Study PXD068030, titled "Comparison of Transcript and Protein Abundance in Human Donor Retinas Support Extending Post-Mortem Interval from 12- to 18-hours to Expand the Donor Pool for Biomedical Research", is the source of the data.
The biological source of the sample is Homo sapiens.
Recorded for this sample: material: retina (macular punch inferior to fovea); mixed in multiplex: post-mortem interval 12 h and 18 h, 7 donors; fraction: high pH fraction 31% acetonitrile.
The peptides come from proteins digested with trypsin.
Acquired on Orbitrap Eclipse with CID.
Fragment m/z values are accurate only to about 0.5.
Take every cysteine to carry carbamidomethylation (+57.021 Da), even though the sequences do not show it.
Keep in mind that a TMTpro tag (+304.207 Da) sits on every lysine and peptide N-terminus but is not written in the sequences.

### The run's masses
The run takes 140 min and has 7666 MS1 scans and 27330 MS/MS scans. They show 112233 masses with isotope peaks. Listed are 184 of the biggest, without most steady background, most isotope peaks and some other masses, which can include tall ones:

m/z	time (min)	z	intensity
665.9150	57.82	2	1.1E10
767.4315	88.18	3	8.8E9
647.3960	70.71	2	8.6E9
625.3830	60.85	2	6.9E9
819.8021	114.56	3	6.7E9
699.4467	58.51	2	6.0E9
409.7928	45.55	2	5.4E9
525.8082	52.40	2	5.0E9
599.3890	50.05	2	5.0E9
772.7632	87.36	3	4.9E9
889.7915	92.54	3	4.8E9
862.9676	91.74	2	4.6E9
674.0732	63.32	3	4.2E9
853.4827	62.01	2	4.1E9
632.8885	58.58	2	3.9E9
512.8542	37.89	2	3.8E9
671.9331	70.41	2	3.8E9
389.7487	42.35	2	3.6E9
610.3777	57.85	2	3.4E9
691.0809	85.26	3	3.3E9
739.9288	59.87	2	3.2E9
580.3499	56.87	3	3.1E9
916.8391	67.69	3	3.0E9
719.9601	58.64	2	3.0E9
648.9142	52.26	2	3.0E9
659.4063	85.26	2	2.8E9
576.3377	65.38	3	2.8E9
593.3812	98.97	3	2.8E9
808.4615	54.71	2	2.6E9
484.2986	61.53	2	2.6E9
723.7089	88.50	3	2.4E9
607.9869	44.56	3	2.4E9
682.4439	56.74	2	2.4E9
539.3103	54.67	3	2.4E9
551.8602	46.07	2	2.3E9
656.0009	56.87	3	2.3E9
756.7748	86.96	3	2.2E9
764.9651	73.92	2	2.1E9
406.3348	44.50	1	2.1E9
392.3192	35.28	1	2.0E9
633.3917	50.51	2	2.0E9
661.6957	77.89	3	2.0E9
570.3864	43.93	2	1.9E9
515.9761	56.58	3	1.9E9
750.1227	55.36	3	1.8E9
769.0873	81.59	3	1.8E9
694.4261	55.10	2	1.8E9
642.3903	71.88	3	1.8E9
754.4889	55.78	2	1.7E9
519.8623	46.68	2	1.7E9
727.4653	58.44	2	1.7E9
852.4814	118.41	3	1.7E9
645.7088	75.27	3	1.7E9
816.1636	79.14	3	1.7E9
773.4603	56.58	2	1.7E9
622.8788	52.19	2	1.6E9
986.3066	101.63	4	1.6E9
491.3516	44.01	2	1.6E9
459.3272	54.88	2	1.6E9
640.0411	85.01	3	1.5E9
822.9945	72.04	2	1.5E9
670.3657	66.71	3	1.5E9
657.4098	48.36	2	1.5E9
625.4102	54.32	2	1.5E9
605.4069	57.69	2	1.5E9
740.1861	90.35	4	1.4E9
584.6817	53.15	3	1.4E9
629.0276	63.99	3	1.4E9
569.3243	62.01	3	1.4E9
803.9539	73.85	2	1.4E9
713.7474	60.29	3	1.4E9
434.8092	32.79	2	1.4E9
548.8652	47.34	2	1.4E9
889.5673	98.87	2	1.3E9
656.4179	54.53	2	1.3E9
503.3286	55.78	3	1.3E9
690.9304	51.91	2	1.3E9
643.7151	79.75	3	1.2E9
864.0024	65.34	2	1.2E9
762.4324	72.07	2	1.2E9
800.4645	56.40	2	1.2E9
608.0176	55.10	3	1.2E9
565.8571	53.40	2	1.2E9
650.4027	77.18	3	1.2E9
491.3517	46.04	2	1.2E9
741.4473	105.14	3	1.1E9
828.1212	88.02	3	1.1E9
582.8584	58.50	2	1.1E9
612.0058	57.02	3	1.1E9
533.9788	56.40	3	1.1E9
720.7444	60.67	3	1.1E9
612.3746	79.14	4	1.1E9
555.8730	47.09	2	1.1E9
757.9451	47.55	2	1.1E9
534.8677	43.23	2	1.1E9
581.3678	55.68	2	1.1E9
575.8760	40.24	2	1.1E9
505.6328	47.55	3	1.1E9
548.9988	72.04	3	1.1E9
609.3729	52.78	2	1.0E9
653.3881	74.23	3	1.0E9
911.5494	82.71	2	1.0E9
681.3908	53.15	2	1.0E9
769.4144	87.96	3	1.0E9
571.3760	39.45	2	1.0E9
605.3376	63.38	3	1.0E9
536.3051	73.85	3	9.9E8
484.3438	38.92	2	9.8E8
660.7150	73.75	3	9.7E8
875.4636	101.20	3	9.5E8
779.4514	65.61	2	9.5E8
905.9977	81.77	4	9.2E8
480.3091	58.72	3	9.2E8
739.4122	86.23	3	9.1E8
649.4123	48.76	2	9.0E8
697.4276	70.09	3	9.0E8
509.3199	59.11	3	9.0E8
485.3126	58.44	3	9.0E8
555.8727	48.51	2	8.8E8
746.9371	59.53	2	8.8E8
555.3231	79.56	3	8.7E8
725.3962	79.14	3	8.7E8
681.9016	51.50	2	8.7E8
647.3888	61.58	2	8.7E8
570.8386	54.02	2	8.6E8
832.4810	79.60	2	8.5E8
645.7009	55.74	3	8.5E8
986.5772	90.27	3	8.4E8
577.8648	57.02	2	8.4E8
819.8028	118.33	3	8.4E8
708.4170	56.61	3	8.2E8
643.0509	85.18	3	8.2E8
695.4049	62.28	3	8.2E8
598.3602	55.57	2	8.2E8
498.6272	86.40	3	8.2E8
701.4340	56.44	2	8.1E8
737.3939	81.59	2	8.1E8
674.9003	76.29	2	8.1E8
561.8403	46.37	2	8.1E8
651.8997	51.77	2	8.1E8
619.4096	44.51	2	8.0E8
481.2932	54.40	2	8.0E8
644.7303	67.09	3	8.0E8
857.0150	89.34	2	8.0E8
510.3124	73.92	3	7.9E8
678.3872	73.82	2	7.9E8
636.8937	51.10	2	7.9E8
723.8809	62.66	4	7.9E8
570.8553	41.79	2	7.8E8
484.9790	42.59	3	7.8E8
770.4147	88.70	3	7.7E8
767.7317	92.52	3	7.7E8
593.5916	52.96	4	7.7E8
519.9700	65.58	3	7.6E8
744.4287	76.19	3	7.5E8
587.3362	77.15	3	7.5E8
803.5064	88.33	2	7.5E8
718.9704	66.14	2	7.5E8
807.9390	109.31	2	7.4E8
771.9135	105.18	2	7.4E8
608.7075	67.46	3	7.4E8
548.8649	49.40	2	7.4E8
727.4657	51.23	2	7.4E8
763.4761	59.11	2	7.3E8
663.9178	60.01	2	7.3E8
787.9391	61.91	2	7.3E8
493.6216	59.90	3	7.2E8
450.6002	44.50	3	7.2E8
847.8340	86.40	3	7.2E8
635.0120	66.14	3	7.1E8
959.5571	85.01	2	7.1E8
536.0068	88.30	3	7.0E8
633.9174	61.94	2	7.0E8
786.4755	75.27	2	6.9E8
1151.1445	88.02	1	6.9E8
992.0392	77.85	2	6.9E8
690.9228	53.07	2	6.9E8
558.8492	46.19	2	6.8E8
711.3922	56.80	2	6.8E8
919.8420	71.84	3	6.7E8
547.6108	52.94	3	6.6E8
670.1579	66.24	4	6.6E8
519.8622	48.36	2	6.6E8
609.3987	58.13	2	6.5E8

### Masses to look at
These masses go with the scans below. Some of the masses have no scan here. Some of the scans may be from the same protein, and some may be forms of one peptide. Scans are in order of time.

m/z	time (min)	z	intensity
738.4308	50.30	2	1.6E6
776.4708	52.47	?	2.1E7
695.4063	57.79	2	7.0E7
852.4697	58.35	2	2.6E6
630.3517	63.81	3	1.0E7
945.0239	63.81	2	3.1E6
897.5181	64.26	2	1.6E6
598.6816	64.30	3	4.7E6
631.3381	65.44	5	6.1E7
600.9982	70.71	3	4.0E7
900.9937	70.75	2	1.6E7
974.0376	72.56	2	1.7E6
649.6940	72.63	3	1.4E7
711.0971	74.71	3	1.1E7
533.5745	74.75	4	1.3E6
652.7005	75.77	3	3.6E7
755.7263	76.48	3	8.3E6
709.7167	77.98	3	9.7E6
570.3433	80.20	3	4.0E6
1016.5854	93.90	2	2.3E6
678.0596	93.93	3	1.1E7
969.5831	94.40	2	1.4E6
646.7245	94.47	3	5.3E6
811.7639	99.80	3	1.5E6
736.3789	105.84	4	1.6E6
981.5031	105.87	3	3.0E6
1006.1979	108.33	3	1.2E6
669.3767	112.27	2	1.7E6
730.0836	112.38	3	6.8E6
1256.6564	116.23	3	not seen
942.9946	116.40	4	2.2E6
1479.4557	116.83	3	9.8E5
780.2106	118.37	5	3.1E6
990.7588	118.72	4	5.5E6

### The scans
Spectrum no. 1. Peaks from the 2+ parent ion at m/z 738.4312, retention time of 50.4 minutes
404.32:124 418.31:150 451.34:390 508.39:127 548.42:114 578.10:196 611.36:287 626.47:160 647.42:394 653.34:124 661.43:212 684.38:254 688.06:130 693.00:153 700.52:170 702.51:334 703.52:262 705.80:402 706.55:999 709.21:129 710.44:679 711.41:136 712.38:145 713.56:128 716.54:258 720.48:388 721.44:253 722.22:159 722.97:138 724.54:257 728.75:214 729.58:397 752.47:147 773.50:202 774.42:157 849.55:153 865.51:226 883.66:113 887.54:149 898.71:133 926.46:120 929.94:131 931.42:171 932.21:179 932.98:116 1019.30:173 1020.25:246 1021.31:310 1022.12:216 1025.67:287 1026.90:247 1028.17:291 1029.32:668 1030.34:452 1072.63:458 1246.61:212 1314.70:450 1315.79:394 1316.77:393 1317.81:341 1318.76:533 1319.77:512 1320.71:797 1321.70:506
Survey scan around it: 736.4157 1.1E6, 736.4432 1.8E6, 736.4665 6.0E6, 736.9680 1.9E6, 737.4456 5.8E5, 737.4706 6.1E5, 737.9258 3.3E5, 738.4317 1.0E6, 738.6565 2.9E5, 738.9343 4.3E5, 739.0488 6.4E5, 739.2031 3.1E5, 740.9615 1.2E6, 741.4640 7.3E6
First choice: VGQYICK - 0.90
Fragment assignments: {"404.32": "b1+", "451.34": "y1+", "508.39": "y5++", "611.36": "y2+", "706.55": "y3-H2O+", "724.54": "y3+", "729.58": "precursor-H2O++", "752.47": "b4+", "865.51": "b5+", "887.54": "y4+", "1025.67": "b6+", "1072.63": "y6+"}

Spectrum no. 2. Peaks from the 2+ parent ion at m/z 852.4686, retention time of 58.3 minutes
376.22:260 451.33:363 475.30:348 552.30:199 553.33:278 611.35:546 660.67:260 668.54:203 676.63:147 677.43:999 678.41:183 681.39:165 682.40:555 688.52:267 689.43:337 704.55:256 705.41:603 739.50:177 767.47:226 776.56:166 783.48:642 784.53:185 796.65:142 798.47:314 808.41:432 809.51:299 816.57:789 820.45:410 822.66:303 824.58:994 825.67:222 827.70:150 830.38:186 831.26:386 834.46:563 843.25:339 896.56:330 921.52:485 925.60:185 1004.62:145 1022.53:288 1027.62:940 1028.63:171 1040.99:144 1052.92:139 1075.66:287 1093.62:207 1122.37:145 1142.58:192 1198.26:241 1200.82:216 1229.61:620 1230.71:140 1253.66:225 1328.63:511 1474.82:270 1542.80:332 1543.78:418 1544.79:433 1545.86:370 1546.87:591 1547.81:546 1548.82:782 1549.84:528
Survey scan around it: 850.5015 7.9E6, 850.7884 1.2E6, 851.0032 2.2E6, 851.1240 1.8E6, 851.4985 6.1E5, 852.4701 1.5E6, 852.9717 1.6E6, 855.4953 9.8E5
First choice: AVSDMLTACK - 0.99
Fragment assignments: {"376.22": "b1+", "451.33": "y1+", "475.30": "b2+", "611.35": "y2+", "677.43": "b4+", "678.41": "b4+ 13C", "682.40": "y3+", "783.48": "y4+", "784.53": "y4+ 13C", "808.41": "b5+", "843.25": "precursor-H2O++", "896.56": "y5+", "921.52": "b6+", "1004.62": "b7-H2O+", "1022.53": "b7+", "1027.62": "y6+", "1028.63": "y6+ 13C", "1075.66": "b8-H2O+", "1093.62": "b8+", "1142.58": "y7+", "1229.61": "y8+", "1230.71": "y8+ 13C", "1253.66": "b9+", "1328.63": "y9+"}

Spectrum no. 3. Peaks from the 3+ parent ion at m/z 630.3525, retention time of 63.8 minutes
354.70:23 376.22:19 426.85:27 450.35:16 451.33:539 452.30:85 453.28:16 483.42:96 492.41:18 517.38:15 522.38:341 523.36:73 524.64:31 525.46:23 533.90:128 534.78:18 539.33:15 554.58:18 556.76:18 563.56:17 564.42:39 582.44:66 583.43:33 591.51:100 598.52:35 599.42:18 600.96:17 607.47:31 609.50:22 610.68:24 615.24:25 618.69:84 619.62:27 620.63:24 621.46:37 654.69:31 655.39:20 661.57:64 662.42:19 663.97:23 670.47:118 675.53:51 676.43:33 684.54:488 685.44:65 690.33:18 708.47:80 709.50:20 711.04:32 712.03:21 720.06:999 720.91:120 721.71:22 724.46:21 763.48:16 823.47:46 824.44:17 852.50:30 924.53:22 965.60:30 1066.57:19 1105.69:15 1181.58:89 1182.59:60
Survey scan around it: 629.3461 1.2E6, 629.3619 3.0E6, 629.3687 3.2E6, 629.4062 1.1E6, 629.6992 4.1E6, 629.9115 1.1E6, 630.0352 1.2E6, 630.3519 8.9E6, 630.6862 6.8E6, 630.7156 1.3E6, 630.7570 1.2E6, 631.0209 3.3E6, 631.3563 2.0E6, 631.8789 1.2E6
First choice: AYGQQLTDWAK - 0.99
Fragment assignments: {"354.70": "y3++", "426.85": "b5++", "451.33": "y1+", "452.30": "y1+ 13C", "483.42": "b6++", "522.38": "y2+", "523.36": "y2+ 13C", "533.90": "b7++", "539.33": "b2+", "582.44": "b8-H2O++", "591.51": "b8++", "684.54": "b9++", "708.47": "y3+", "709.50": "y3+ 13C", "720.06": "b10++", "724.46": "b4+", "823.47": "y4+", "824.44": "y4+ 13C", "852.50": "b5+", "924.53": "y5+", "965.60": "b6+", "1066.57": "b7+", "1181.58": "b8+", "1182.59": "b8+ 13C"}

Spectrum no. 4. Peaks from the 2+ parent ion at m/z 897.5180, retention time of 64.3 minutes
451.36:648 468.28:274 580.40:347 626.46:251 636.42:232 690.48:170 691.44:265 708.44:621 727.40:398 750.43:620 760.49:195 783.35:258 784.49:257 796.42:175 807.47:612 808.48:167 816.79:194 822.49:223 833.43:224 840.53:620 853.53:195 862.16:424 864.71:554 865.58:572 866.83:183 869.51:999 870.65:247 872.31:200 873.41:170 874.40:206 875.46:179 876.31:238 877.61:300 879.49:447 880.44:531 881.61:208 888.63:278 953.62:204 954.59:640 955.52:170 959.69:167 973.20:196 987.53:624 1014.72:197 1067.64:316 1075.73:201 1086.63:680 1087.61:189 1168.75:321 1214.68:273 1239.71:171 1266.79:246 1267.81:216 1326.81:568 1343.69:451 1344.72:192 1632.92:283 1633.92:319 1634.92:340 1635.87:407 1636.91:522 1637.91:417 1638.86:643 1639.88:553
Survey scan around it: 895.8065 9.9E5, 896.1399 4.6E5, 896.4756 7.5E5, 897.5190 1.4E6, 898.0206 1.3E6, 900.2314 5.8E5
First choice: YSATLFVQEK - 0.99
Fragment assignments: {"451.36": "y1+", "468.28": "b1+", "580.40": "y2+", "626.46": "b3+", "690.48": "y3-H2O+", "691.44": "y3-NH3+", "708.44": "y3+", "727.40": "b4+", "807.47": "y4+", "808.48": "y4+ 13C", "822.49": "b5-H2O+", "840.53": "b5+", "888.63": "precursor-H2O++", "954.59": "y5+", "955.52": "y5+ 13C", "987.53": "b6+", "1067.64": "y6+", "1086.63": "b7+", "1087.61": "b7+ 13C", "1168.75": "y7+", "1214.68": "b8+", "1239.71": "y8+", "1326.81": "y9+", "1343.69": "b9+", "1344.72": "b9+ 13C"}

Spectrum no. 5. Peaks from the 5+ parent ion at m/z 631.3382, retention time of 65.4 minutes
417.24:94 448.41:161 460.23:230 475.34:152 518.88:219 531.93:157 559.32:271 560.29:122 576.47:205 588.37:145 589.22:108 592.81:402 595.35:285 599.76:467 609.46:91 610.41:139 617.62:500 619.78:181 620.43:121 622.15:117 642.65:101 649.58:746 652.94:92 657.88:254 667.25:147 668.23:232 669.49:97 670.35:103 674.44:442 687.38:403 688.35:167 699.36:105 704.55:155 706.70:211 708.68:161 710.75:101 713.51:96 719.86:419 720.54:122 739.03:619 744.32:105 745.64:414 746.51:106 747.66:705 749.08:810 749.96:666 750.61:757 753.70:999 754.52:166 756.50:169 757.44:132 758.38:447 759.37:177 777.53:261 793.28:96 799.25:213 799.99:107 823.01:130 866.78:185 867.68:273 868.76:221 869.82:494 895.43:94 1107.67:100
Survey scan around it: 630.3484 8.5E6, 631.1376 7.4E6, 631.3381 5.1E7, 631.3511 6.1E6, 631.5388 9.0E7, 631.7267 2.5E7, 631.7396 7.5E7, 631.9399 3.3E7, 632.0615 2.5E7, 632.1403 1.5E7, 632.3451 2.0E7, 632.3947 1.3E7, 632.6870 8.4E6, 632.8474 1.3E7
First choice: unknown

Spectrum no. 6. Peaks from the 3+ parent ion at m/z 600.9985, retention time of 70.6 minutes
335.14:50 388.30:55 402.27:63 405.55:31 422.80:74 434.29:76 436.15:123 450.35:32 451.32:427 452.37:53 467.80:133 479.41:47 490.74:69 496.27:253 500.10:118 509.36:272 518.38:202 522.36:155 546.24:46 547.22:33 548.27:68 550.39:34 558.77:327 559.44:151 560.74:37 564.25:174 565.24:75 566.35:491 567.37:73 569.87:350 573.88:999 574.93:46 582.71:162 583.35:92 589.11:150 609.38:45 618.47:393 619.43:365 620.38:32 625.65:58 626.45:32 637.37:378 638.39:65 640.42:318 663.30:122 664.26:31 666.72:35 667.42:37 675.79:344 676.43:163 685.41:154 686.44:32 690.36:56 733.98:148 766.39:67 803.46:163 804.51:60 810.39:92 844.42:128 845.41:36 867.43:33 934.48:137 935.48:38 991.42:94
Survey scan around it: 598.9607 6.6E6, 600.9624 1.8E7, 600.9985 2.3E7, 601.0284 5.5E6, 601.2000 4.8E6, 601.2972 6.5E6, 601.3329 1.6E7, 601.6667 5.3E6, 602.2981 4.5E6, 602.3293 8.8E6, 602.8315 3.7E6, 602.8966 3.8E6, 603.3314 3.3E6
First choice: AWGAIMTEADK - 0.99
Fragment assignments: {"402.27": "b5++", "451.32": "y1+", "452.37": "y1+ 13C", "467.80": "b6++", "500.10": "y6++", "509.36": "b7-H2O++", "518.38": "b7++", "566.35": "y2+", "567.37": "y2+ 13C", "573.88": "b8-H2O++", "618.47": "b9++", "637.37": "y3+", "638.39": "y3+ 13C", "675.79": "b10++", "690.36": "b4+", "766.39": "y4+", "803.46": "b5+", "804.51": "b5+ 13C", "867.43": "y5+", "934.48": "b6+", "935.48": "b6+ 13C"}

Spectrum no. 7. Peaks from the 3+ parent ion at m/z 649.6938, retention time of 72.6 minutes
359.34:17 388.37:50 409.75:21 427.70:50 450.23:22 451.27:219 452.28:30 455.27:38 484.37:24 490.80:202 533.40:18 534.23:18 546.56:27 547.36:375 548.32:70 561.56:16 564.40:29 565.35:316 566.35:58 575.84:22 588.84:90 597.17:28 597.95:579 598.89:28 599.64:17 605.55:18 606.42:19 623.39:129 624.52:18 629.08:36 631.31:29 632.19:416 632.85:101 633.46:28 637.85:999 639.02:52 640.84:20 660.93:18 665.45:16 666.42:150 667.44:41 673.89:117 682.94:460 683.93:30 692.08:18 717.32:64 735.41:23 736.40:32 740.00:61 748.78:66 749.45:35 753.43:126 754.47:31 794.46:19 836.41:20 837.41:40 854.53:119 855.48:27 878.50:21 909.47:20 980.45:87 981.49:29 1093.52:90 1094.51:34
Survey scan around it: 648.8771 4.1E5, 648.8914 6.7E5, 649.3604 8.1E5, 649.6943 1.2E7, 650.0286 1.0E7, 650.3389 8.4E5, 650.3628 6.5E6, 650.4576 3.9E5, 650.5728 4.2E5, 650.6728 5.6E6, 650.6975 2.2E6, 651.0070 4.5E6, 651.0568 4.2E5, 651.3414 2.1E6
First choice: GGDLFDAITSTNK - 0.99
Fragment assignments: {"427.70": "y5++", "451.27": "y1+", "452.28": "y1+ 13C", "455.27": "b6++", "484.37": "y6++", "490.80": "b7++", "534.23": "b3+", "547.36": "b8++ or y2-H2O+", "565.35": "y2+", "566.35": "y2+ 13C", "588.84": "b9-H2O++", "597.95": "b9++", "632.19": "b10-H2O++", "666.42": "y3+", "667.44": "y3+ 13C", "682.94": "b11-H2O++", "735.41": "y4-H2O+", "736.40": "y4-NH3+", "753.43": "y4+", "754.47": "y4+ 13C", "794.46": "b5+", "837.41": "y5-NH3+", "854.53": "y5+", "855.48": "y5+ 13C", "909.47": "b6+", "980.45": "b7+", "981.49": "b7+ 13C", "1093.52": "b8+", "1094.51": "b8+ 13C"}

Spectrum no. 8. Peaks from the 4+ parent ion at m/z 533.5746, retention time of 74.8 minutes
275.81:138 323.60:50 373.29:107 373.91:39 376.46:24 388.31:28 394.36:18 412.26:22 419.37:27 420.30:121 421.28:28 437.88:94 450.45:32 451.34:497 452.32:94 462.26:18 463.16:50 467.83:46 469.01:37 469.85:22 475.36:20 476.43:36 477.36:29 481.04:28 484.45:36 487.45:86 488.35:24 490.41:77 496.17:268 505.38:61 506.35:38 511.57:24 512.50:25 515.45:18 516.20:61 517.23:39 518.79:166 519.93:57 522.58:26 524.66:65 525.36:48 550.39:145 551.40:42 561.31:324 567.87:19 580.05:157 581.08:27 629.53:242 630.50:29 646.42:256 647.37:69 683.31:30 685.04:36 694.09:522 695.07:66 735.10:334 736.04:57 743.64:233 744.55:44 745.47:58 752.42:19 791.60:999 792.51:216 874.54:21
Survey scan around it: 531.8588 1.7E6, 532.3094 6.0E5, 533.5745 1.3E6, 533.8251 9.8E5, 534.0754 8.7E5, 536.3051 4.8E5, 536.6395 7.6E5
First choice: DILVEVNHPFIVK - 0.99
Fragment assignments: {"275.81": "y2++", "373.29": "b4++", "420.30": "b1+", "421.28": "b1+ 13C", "437.88": "b5++", "451.34": "y1+", "452.32": "y1+ 13C", "487.45": "b6++", "496.17": "y10+++", "505.38": "a2+", "550.39": "y2+", "551.40": "y2+ 13C", "580.05": "y7++", "629.53": "y8++", "646.42": "b3+", "647.37": "b3+ 13C", "694.09": "y9++", "735.10": "b10++", "743.64": "y10++", "745.47": "b4+", "791.60": "b11++", "874.54": "b5+"}

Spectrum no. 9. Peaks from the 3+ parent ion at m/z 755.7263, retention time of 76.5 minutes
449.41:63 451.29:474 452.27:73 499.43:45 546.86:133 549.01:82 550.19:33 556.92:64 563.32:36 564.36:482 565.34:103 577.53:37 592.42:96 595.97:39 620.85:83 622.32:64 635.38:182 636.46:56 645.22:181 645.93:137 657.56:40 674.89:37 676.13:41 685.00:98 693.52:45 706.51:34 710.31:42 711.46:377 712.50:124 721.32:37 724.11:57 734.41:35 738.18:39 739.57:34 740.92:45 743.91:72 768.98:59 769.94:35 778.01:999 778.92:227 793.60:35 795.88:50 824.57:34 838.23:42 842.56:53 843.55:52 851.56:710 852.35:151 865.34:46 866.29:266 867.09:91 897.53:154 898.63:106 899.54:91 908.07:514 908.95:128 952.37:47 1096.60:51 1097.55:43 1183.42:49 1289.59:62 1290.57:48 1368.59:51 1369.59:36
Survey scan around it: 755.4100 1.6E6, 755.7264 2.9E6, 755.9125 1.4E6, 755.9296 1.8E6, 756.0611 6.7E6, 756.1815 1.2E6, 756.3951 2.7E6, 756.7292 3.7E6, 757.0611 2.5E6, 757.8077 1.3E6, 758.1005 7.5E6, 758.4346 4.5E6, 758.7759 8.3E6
First choice: SVMSDQCAGQWFLK - 0.99
Fragment assignments: {"451.29": "y1+", "452.27": "y1+ 13C", "556.92": "b7++", "564.36": "y2+", "565.34": "y2+ 13C", "577.53": "y7++", "592.42": "b8++", "620.85": "b9++", "622.32": "b3+", "657.56": "y8++", "685.00": "b10++", "693.52": "y3-H2O+", "711.46": "y3+", "712.50": "y3+ 13C", "721.32": "y9++", "778.01": "b11++", "824.57": "b5+", "851.56": "b12++", "897.53": "y4+", "898.63": "y4+ 13C", "908.07": "b13++", "952.37": "b6+", "1183.42": "b8+", "1368.59": "b10+", "1369.59": "b10+ 13C"}

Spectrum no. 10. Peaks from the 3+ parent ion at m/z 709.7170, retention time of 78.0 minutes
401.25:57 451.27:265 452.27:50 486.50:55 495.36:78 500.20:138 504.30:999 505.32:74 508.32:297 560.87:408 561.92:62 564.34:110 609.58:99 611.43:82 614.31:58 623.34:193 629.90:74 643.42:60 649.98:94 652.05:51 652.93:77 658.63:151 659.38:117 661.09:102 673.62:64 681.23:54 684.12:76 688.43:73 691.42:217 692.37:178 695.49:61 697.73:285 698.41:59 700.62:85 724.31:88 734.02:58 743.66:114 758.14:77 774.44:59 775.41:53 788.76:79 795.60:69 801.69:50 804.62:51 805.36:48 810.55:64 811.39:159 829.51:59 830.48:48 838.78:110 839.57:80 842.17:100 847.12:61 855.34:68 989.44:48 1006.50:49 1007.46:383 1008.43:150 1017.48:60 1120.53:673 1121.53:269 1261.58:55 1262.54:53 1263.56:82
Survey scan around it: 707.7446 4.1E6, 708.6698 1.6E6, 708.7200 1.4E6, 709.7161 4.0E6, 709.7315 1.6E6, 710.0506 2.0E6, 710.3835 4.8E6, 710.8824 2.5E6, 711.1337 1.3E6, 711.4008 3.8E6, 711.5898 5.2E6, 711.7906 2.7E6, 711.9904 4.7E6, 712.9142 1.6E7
First choice: WSNWEIPVSTDGK - 0.99
Fragment assignments: {"451.27": "y1+", "452.27": "y1+ 13C", "504.30": "y7++", "508.32": "y2+", "560.87": "b6++ or y8++", "609.58": "b7++", "623.34": "y3+", "649.98": "b8-H2O++", "658.63": "b8++", "724.31": "y4+", "811.39": "y5+", "838.78": "b12++", "1007.46": "b5+ or y7+", "1120.53": "b6+ or y8+"}

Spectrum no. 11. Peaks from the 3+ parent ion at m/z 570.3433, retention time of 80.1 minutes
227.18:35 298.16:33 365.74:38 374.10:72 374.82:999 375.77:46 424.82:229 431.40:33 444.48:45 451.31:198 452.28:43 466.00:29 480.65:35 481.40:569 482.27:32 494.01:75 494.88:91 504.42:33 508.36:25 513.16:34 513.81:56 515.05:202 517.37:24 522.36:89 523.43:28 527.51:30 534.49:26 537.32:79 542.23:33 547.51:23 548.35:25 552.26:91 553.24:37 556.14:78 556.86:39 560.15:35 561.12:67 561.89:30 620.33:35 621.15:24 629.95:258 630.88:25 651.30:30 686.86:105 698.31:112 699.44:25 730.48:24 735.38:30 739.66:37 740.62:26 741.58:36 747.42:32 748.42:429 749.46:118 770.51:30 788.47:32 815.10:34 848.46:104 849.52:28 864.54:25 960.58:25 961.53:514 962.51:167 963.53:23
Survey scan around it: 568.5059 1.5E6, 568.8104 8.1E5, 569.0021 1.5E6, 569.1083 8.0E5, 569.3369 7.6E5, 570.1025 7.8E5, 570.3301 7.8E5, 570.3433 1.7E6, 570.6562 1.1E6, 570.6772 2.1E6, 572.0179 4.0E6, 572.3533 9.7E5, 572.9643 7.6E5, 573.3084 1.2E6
First choice: GLMELLPEAK - 0.99
Fragment assignments: {"374.82": "y4++", "424.82": "b5++", "431.40": "y5++", "451.31": "y1+", "452.28": "y1+ 13C", "481.40": "b6++", "522.36": "y2+", "523.43": "y2+ 13C", "552.26": "y7++", "629.95": "b9++", "651.30": "y3+", "735.38": "b4+", "748.42": "y4+", "749.46": "y4+ 13C", "848.46": "b5+", "849.52": "b5+ 13C", "961.53": "b6+", "962.51": "b6+ 13C"}

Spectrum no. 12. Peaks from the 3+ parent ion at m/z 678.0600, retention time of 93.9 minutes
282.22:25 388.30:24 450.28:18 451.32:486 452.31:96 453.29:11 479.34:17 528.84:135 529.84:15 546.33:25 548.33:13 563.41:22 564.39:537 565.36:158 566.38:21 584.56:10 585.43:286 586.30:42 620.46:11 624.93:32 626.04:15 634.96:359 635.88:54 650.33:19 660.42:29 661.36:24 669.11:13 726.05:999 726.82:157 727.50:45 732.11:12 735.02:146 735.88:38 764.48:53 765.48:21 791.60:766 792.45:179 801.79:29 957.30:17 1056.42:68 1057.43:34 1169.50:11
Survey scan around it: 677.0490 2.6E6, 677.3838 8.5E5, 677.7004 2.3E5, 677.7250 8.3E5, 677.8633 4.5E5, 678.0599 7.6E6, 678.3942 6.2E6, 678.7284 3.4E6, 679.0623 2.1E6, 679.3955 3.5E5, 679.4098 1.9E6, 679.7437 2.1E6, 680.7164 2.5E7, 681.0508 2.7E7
First choice: YDENMVLVSLLK - 0.99
Fragment assignments: {"451.32": "y1+", "452.31": "y1+ 13C", "528.84": "b6++", "546.33": "y2-H2O+", "564.39": "y2+", "565.36": "y2+ 13C", "585.43": "b7++", "634.96": "b8++", "660.42": "y3-NH3+", "735.02": "b10++", "764.48": "y4+", "765.48": "y4+ 13C", "791.60": "b11++", "1056.42": "b6+", "1057.43": "b6+ 13C", "1169.50": "b7+"}

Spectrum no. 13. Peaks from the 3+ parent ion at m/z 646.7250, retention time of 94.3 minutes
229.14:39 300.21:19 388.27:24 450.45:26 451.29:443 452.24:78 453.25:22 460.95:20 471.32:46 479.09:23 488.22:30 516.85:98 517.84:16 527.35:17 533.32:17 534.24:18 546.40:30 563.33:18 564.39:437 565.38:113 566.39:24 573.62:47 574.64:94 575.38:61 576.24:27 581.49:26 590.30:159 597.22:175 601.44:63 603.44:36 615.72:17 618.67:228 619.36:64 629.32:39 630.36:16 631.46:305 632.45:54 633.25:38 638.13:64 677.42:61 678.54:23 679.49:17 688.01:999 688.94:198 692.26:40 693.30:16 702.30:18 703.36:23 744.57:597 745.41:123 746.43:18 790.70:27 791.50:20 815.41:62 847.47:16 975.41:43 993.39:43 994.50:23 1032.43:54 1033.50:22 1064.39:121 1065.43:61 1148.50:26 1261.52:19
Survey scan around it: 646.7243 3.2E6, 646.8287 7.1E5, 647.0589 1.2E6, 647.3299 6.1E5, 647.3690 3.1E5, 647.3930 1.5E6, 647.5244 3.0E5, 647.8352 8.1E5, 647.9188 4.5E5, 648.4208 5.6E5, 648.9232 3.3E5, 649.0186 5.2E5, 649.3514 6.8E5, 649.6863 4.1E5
First choice: EGVIGCLDLILK - 0.99
Fragment assignments: {"451.29": "y1+", "452.24": "y1+ 13C", "546.40": "y2-H2O+", "564.39": "y2+", "565.38": "y2+ 13C", "574.64": "b8++", "590.30": "b3+", "618.67": "y8++", "631.46": "b9++", "677.42": "y3+", "678.54": "y3+ 13C", "688.01": "b10++", "703.36": "b4+", "744.57": "b11++", "790.70": "y4+", "1148.50": "b8+"}

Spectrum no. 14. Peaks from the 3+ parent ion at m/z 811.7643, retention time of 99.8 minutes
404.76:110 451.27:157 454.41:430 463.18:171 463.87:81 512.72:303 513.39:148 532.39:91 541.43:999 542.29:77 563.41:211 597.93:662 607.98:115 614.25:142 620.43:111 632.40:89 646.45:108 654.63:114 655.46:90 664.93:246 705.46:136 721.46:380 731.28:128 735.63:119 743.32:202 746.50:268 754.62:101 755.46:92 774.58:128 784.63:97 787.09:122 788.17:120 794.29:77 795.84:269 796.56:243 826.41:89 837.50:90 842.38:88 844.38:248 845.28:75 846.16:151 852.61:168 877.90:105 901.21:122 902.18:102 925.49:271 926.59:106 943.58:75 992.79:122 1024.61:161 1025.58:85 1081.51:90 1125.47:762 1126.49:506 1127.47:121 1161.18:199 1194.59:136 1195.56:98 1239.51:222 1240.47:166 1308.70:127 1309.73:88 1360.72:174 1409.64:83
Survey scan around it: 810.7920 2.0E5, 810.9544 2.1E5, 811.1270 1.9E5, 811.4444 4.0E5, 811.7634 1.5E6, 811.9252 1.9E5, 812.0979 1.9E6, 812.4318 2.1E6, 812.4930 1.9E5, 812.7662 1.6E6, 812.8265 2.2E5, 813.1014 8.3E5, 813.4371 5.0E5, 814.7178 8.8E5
First choice: TFTATVVGLNPWVEYEFR - 0.99
Fragment assignments: {"451.27": "y3+", "512.72": "b7++", "541.43": "b8++", "563.41": "y8++", "597.93": "b9++", "614.25": "y4+", "620.43": "y9++", "705.46": "y11++", "743.32": "y5+", "796.56": "b12++", "826.41": "b5+", "842.38": "y6+", "925.49": "b6+", "926.59": "b6+ 13C", "1024.61": "b7+", "1025.58": "b7+ 13C", "1081.51": "b8+", "1125.47": "y8+", "1126.49": "y8+ 13C", "1194.59": "b9+", "1195.56": "b9+ 13C", "1239.51": "y9+", "1240.47": "y9+ 13C", "1308.70": "b10+", "1309.73": "b10+ 13C", "1409.64": "y11+"}

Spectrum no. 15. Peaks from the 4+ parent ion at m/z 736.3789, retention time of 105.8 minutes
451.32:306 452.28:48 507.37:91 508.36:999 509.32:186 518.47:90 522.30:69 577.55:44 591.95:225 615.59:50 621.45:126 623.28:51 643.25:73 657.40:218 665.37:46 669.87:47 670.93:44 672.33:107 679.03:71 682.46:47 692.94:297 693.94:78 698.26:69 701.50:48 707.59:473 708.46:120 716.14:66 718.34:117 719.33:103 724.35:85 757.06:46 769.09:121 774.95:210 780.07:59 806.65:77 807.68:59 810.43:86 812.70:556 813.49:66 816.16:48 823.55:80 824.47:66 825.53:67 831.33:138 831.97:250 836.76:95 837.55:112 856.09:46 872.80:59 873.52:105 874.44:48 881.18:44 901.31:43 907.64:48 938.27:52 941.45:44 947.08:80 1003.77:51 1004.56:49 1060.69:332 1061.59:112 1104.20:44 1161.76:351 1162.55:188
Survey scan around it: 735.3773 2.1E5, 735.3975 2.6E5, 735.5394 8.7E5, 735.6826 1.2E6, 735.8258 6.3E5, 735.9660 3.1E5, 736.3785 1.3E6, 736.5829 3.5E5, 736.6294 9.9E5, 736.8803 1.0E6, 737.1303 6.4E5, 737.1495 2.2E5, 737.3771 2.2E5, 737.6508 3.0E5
First choice: DYPLELFMAQCYGNISDLGK - 0.90
Fragment assignments: {"451.32": "y1+", "452.28": "y1+ 13C", "508.36": "y2+", "509.32": "y2+ 13C", "518.47": "b6++", "591.95": "b7++", "621.45": "y3+", "716.14": "y10++", "757.06": "b10++", "780.07": "y11++", "823.55": "y5+", "836.76": "b11++", "881.18": "y13++", "947.08": "b13++", "1060.69": "b15++", "1104.20": "b16++", "1161.76": "b17++"}

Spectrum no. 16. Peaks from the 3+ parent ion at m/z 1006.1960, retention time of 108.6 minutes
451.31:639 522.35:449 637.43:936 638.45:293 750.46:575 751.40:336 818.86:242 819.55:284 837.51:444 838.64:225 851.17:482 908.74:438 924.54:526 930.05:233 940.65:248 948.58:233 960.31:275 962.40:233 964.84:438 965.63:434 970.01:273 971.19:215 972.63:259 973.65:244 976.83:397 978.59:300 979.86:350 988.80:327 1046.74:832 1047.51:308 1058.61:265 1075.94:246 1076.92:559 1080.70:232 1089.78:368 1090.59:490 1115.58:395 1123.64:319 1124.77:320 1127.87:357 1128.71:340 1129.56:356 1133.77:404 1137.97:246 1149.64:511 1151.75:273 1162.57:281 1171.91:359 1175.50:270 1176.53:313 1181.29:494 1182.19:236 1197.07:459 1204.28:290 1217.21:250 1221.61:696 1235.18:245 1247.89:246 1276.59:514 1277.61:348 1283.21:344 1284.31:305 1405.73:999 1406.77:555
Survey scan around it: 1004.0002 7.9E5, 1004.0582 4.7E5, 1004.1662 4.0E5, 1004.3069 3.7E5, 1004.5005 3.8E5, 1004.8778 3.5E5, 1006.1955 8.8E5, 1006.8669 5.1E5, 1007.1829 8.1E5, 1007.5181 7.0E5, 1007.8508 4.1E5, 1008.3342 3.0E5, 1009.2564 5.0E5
First choice: IYCM(+15.99)LGAFEPVVDLYSSLDAK isolated at M+1 - 0.99
Fragment assignments: {"451.31": "y1+", "522.35": "y2+", "637.43": "y3+", "638.45": "y3+ 13C", "750.46": "y4+", "751.40": "y4+ 13C", "819.55": "y5-H2O+", "837.51": "y5+", "838.64": "y5+ 13C", "851.17": "b12++", "908.74": "b13++", "924.54": "y6+", "979.86": "y15++", "1046.74": "b15++", "1058.61": "b6+", "1129.56": "b7+", "1133.77": "b17++", "1137.97": "y18++", "1181.29": "b18-H2O++", "1247.89": "b19++", "1276.59": "b8+", "1277.61": "b8+ 13C", "1283.21": "b20++", "1405.73": "b9+", "1406.77": "b9+ 13C"}

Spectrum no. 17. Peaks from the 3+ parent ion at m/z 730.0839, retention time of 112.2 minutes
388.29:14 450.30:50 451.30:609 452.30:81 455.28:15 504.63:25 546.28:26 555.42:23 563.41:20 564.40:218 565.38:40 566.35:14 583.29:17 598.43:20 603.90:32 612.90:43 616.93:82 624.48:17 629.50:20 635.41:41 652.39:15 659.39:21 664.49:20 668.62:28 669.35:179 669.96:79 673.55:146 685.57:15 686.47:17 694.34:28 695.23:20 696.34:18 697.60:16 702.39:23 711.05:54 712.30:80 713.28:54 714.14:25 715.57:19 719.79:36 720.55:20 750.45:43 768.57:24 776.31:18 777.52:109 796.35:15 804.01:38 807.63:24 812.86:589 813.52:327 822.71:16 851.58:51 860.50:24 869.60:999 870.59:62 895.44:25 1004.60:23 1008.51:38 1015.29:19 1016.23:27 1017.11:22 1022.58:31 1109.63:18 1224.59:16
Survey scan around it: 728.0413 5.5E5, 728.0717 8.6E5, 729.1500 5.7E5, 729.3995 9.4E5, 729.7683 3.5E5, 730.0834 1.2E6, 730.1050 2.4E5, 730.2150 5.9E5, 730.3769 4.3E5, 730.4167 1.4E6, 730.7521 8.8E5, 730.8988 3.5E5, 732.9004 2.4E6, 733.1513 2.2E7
First choice: SFEQVLTDITDAIK - 0.99
Fragment assignments: {"451.30": "y1+", "452.30": "y1+ 13C", "555.42": "b7++", "564.40": "y2+", "565.38": "y2+ 13C", "603.90": "b8-H2O++", "612.90": "b8++", "635.41": "y3+", "669.35": "b9++", "719.79": "b10++", "750.45": "y4+", "777.52": "b11++", "804.01": "b12-H2O++", "812.86": "b12++", "851.58": "y5+", "860.50": "b13-H2O++", "869.60": "b13++", "895.44": "b5+", "1008.51": "b6+", "1109.63": "b7+", "1224.59": "b8+"}

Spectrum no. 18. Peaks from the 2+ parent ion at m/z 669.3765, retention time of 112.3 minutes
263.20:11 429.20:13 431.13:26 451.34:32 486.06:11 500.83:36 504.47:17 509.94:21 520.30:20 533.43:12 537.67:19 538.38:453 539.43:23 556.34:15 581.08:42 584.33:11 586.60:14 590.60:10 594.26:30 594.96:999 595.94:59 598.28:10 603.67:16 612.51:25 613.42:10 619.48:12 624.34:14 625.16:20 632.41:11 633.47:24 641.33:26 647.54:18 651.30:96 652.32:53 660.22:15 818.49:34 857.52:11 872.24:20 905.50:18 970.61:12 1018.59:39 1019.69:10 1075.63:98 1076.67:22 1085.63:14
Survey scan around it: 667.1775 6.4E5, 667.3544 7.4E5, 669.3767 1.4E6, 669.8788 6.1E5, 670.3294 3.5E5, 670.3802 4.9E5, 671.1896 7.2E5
First choice: VDIWSLGIM - 0.80
Fragment assignments: {"263.20": "y2+", "818.49": "b4+", "1018.59": "b6+", "1019.69": "b6+ 13C", "1075.63": "b7+", "1076.67": "b7+ 13C"}

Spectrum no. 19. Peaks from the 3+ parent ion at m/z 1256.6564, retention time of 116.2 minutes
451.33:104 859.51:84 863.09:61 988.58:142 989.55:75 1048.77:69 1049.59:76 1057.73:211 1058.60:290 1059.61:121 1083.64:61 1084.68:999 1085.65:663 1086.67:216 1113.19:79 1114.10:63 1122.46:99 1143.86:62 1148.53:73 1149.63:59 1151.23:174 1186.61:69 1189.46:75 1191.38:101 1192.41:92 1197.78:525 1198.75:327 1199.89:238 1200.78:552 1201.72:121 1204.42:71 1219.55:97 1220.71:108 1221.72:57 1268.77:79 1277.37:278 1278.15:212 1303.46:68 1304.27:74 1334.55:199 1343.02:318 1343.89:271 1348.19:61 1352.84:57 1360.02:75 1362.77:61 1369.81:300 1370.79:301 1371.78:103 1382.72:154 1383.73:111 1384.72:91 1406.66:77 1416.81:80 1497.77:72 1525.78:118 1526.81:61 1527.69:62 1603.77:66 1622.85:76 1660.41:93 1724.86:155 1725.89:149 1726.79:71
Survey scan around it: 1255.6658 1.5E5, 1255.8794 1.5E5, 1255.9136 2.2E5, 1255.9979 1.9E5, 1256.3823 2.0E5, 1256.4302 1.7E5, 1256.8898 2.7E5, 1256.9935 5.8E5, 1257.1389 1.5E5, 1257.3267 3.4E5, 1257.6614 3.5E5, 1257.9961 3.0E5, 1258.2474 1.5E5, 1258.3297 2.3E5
First choice: QIEALECAYDNLCQTEGVTALPYFLIK - 0.99
Fragment assignments: {"451.33": "y1+", "859.51": "b5+", "988.58": "b6+", "989.55": "b6+ 13C", "1057.73": "b15++", "1084.68": "y6+", "1085.65": "y6+ 13C", "1113.19": "b16-H2O++", "1122.46": "b16++", "1148.53": "b7+", "1149.63": "b7+ 13C", "1197.78": "y7+", "1198.75": "y7+ 13C", "1219.55": "b8+", "1268.77": "y8+", "1277.37": "b20-H2O++", "1343.02": "b21++", "1352.84": "y9-NH3+", "1369.81": "y9+", "1370.79": "y9+ 13C", "1382.72": "b9+", "1383.73": "b9+ 13C", "1497.77": "b10+", "1724.86": "b12+", "1725.89": "b12+ 13C"}

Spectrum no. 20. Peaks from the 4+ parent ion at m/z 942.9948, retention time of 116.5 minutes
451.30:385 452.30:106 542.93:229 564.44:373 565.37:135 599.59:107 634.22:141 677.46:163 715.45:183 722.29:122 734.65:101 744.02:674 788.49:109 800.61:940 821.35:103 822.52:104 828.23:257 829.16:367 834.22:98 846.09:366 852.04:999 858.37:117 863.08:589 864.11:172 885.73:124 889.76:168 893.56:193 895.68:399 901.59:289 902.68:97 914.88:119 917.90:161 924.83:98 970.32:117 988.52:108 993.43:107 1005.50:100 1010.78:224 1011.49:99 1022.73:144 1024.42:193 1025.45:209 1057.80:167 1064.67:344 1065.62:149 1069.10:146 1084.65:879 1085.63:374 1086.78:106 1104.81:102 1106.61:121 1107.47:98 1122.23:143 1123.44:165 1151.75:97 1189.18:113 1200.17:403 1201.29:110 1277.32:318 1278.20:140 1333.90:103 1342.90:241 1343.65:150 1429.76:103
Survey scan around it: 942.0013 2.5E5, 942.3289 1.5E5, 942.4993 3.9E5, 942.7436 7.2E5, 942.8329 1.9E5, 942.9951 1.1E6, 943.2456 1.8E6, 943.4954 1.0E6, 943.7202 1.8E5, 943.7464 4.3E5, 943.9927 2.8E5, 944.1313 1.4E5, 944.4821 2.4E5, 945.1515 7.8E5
First choice: QIEALECAYDNLCQTEGVTALPYFLIK isolated at M+1 - 0.90
Fragment assignments: {"451.30": "y1+", "452.30": "y1+ 13C", "542.93": "y6++", "564.44": "y2+", "565.37": "y2+ 13C", "599.59": "y7++", "677.46": "y3+", "828.23": "y12++", "863.08": "b12++", "988.52": "b6+", "1022.73": "y15++", "1057.80": "b15++", "1084.65": "y6+", "1085.63": "y6+ 13C", "1122.23": "b16++", "1200.17": "b18++", "1277.32": "b20-H2O++", "1342.90": "b21++"}

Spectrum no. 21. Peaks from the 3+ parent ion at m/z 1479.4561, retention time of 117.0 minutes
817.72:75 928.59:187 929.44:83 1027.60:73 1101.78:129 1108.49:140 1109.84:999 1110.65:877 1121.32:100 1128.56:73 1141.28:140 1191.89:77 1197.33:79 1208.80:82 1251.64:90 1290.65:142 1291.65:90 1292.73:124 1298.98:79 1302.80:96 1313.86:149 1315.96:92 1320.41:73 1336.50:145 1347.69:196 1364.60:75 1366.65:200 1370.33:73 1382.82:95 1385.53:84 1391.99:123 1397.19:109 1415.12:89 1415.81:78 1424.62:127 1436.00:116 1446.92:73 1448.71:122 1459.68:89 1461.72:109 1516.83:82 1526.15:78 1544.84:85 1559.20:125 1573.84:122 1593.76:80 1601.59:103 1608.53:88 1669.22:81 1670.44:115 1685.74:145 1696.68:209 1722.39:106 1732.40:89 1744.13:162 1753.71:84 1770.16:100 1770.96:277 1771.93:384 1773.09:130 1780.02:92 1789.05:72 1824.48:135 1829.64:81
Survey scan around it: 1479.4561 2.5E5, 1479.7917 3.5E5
First choice: no confident match

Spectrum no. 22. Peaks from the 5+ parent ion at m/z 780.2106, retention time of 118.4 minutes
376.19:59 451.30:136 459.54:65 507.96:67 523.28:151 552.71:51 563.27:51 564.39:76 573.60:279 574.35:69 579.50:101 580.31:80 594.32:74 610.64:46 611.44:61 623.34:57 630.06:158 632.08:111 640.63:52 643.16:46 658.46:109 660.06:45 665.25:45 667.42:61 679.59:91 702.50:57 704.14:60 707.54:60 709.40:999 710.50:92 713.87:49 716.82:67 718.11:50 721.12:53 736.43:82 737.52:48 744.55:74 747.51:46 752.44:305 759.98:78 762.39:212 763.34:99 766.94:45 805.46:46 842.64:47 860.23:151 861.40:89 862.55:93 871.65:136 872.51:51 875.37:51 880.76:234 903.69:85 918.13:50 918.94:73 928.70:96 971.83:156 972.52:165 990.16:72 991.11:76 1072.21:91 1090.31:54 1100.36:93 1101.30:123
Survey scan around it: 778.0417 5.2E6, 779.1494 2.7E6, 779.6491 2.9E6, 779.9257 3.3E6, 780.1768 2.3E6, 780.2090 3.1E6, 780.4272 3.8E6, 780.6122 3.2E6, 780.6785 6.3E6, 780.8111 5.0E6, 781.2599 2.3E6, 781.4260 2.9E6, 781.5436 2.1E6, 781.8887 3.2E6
First choice: ADIIVSELLGSFADNELSPECLDGAQHFLK - 0.90
Fragment assignments: {"376.19": "b1+", "451.30": "y1+", "564.39": "y2+", "630.06": "b9++", "860.23": "y12++", "880.76": "y21+++", "903.69": "b6+ or y13++", "990.16": "b16++"}

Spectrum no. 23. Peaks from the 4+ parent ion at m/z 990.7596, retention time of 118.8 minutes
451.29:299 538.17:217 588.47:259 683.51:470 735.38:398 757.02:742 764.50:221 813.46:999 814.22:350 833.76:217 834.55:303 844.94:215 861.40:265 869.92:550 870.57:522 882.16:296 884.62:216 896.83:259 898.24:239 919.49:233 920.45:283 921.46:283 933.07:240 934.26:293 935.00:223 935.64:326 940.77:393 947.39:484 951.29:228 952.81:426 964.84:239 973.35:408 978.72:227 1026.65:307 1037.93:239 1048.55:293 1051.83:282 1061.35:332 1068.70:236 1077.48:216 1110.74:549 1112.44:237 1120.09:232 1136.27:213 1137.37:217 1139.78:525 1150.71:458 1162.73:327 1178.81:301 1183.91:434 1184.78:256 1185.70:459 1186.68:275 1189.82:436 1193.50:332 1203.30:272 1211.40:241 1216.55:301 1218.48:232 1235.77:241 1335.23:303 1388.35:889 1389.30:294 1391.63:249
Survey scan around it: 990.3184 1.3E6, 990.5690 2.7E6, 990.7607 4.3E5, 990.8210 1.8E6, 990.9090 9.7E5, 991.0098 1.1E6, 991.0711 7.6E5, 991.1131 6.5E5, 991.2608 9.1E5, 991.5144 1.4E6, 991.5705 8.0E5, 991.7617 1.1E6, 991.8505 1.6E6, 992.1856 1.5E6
First choice: EAVDDIM(+15.99)VTLNEAASEVGLVGGMVDAIAEAMSK - 0.85; EAVDDIMVTLNEAASEVGLVGGM(+15.99)VDAIAEAMSK - 0.05
The doubt is over which residue is modified.
Fragment assignments, assuming the first: {"451.29": "y1+", "834.55": "b5+", "940.77": "y6+", "1120.09": "y20++", "1139.78": "b19++", "1211.40": "y22-H2O++"}

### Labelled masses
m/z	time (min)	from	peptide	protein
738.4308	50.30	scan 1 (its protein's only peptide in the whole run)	VGQYICK	TM2D1 (rests on one peptide)
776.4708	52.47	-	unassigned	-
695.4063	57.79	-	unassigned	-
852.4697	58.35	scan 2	AVSDMLTACK	TLN2
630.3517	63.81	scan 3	AYGQQLTDWAK	PACSIN1
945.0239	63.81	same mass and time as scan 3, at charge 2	AYGQQLTDWAK	PACSIN1
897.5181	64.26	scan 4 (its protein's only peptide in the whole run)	YSATLFVQEK	RBSN (rests on one peptide)
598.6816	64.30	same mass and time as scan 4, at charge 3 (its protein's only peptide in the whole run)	YSATLFVQEK	RBSN (rests on one peptide)
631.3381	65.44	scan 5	unassigned	-
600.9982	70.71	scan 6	AWGAIMTEADK	PACSIN1
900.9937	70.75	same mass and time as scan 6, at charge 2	AWGAIMTEADK	PACSIN1
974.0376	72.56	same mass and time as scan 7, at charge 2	GGDLFDAITSTNK	DCLK1
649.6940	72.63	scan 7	GGDLFDAITSTNK	DCLK1
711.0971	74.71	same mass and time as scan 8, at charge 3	DILVEVNHPFIVK	RPS6KA3 (or a close relative)
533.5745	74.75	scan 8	DILVEVNHPFIVK	RPS6KA3 (or a close relative)
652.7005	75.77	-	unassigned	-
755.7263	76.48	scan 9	SVMSDQCAGQWFLK	GBA2
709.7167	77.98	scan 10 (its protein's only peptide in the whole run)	WSNWEIPVSTDGK	CCNT1 (or a close relative) (rests on one peptide)
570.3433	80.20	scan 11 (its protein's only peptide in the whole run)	GLMELLPEAK	ADPRH (rests on one peptide)
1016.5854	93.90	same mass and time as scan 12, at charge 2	YDENMVLVSLLK	ATG7
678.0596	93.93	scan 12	YDENMVLVSLLK	ATG7
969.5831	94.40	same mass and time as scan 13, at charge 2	EGVIGCLDLILK	CKAP5
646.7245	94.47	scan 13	EGVIGCLDLILK	CKAP5
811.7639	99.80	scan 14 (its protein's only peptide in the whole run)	TFTATVVGLNPWVEYEFR	CNTN4 (rests on one peptide)
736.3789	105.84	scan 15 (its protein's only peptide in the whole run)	DYPLELFMAQCYGNISDLGK	BCKDHA (rests on one peptide)
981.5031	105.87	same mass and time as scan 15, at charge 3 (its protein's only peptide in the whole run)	DYPLELFMAQCYGNISDLGK	BCKDHA (rests on one peptide)
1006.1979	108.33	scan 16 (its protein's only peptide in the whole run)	IYCM(+15.99)LGAFEPVVDLYSSLDAK isolated at M+1	NAA25 (rests on one peptide)
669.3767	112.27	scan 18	VDIWSLGIM (uncertain)	PAK1 (or a close relative), if the peptide is right
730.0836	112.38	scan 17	SFEQVLTDITDAIK	DCLK1
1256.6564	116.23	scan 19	QIEALECAYDNLCQTEGVTALPYFLIK	ATG7
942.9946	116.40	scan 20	QIEALECAYDNLCQTEGVTALPYFLIK isolated at M+1	ATG7
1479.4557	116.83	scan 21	unassigned	-
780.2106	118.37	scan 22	ADIIVSELLGSFADNELSPECLDGAQHFLK	PRMT5
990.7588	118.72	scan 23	EAVDDIM(+15.99)VTLNEAASEVGLVGGMVDAIAEAMSK (site uncertain)	TLN2

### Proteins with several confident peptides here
- Scans 2 and 23: 2 peptides of Talin-2 (TLN2, Q9Y4G6). These scans cover residues 1806-1838 and 2212-2221 of its 2542 residues.
- Scans 3 and 6: 2 peptides of Protein kinase C and casein kinase substrate in neurons protein 1 (PACSIN1, Q9BY11). These scans cover residues 55-65 and 83-93 of its 444 residues.
- Scans 7 and 17: 2 peptides of Serine/threonine-protein kinase DCLK1 (DCLK1, O15075). These scans cover residues 212-225 and 470-482 of its 740 residues.
- Scans 12, 19 and 20: 2 peptides of Ubiquitin-like modifier-activating enzyme ATG7 (ATG7, O95352). These scans cover residues 176-214 of its 703 residues.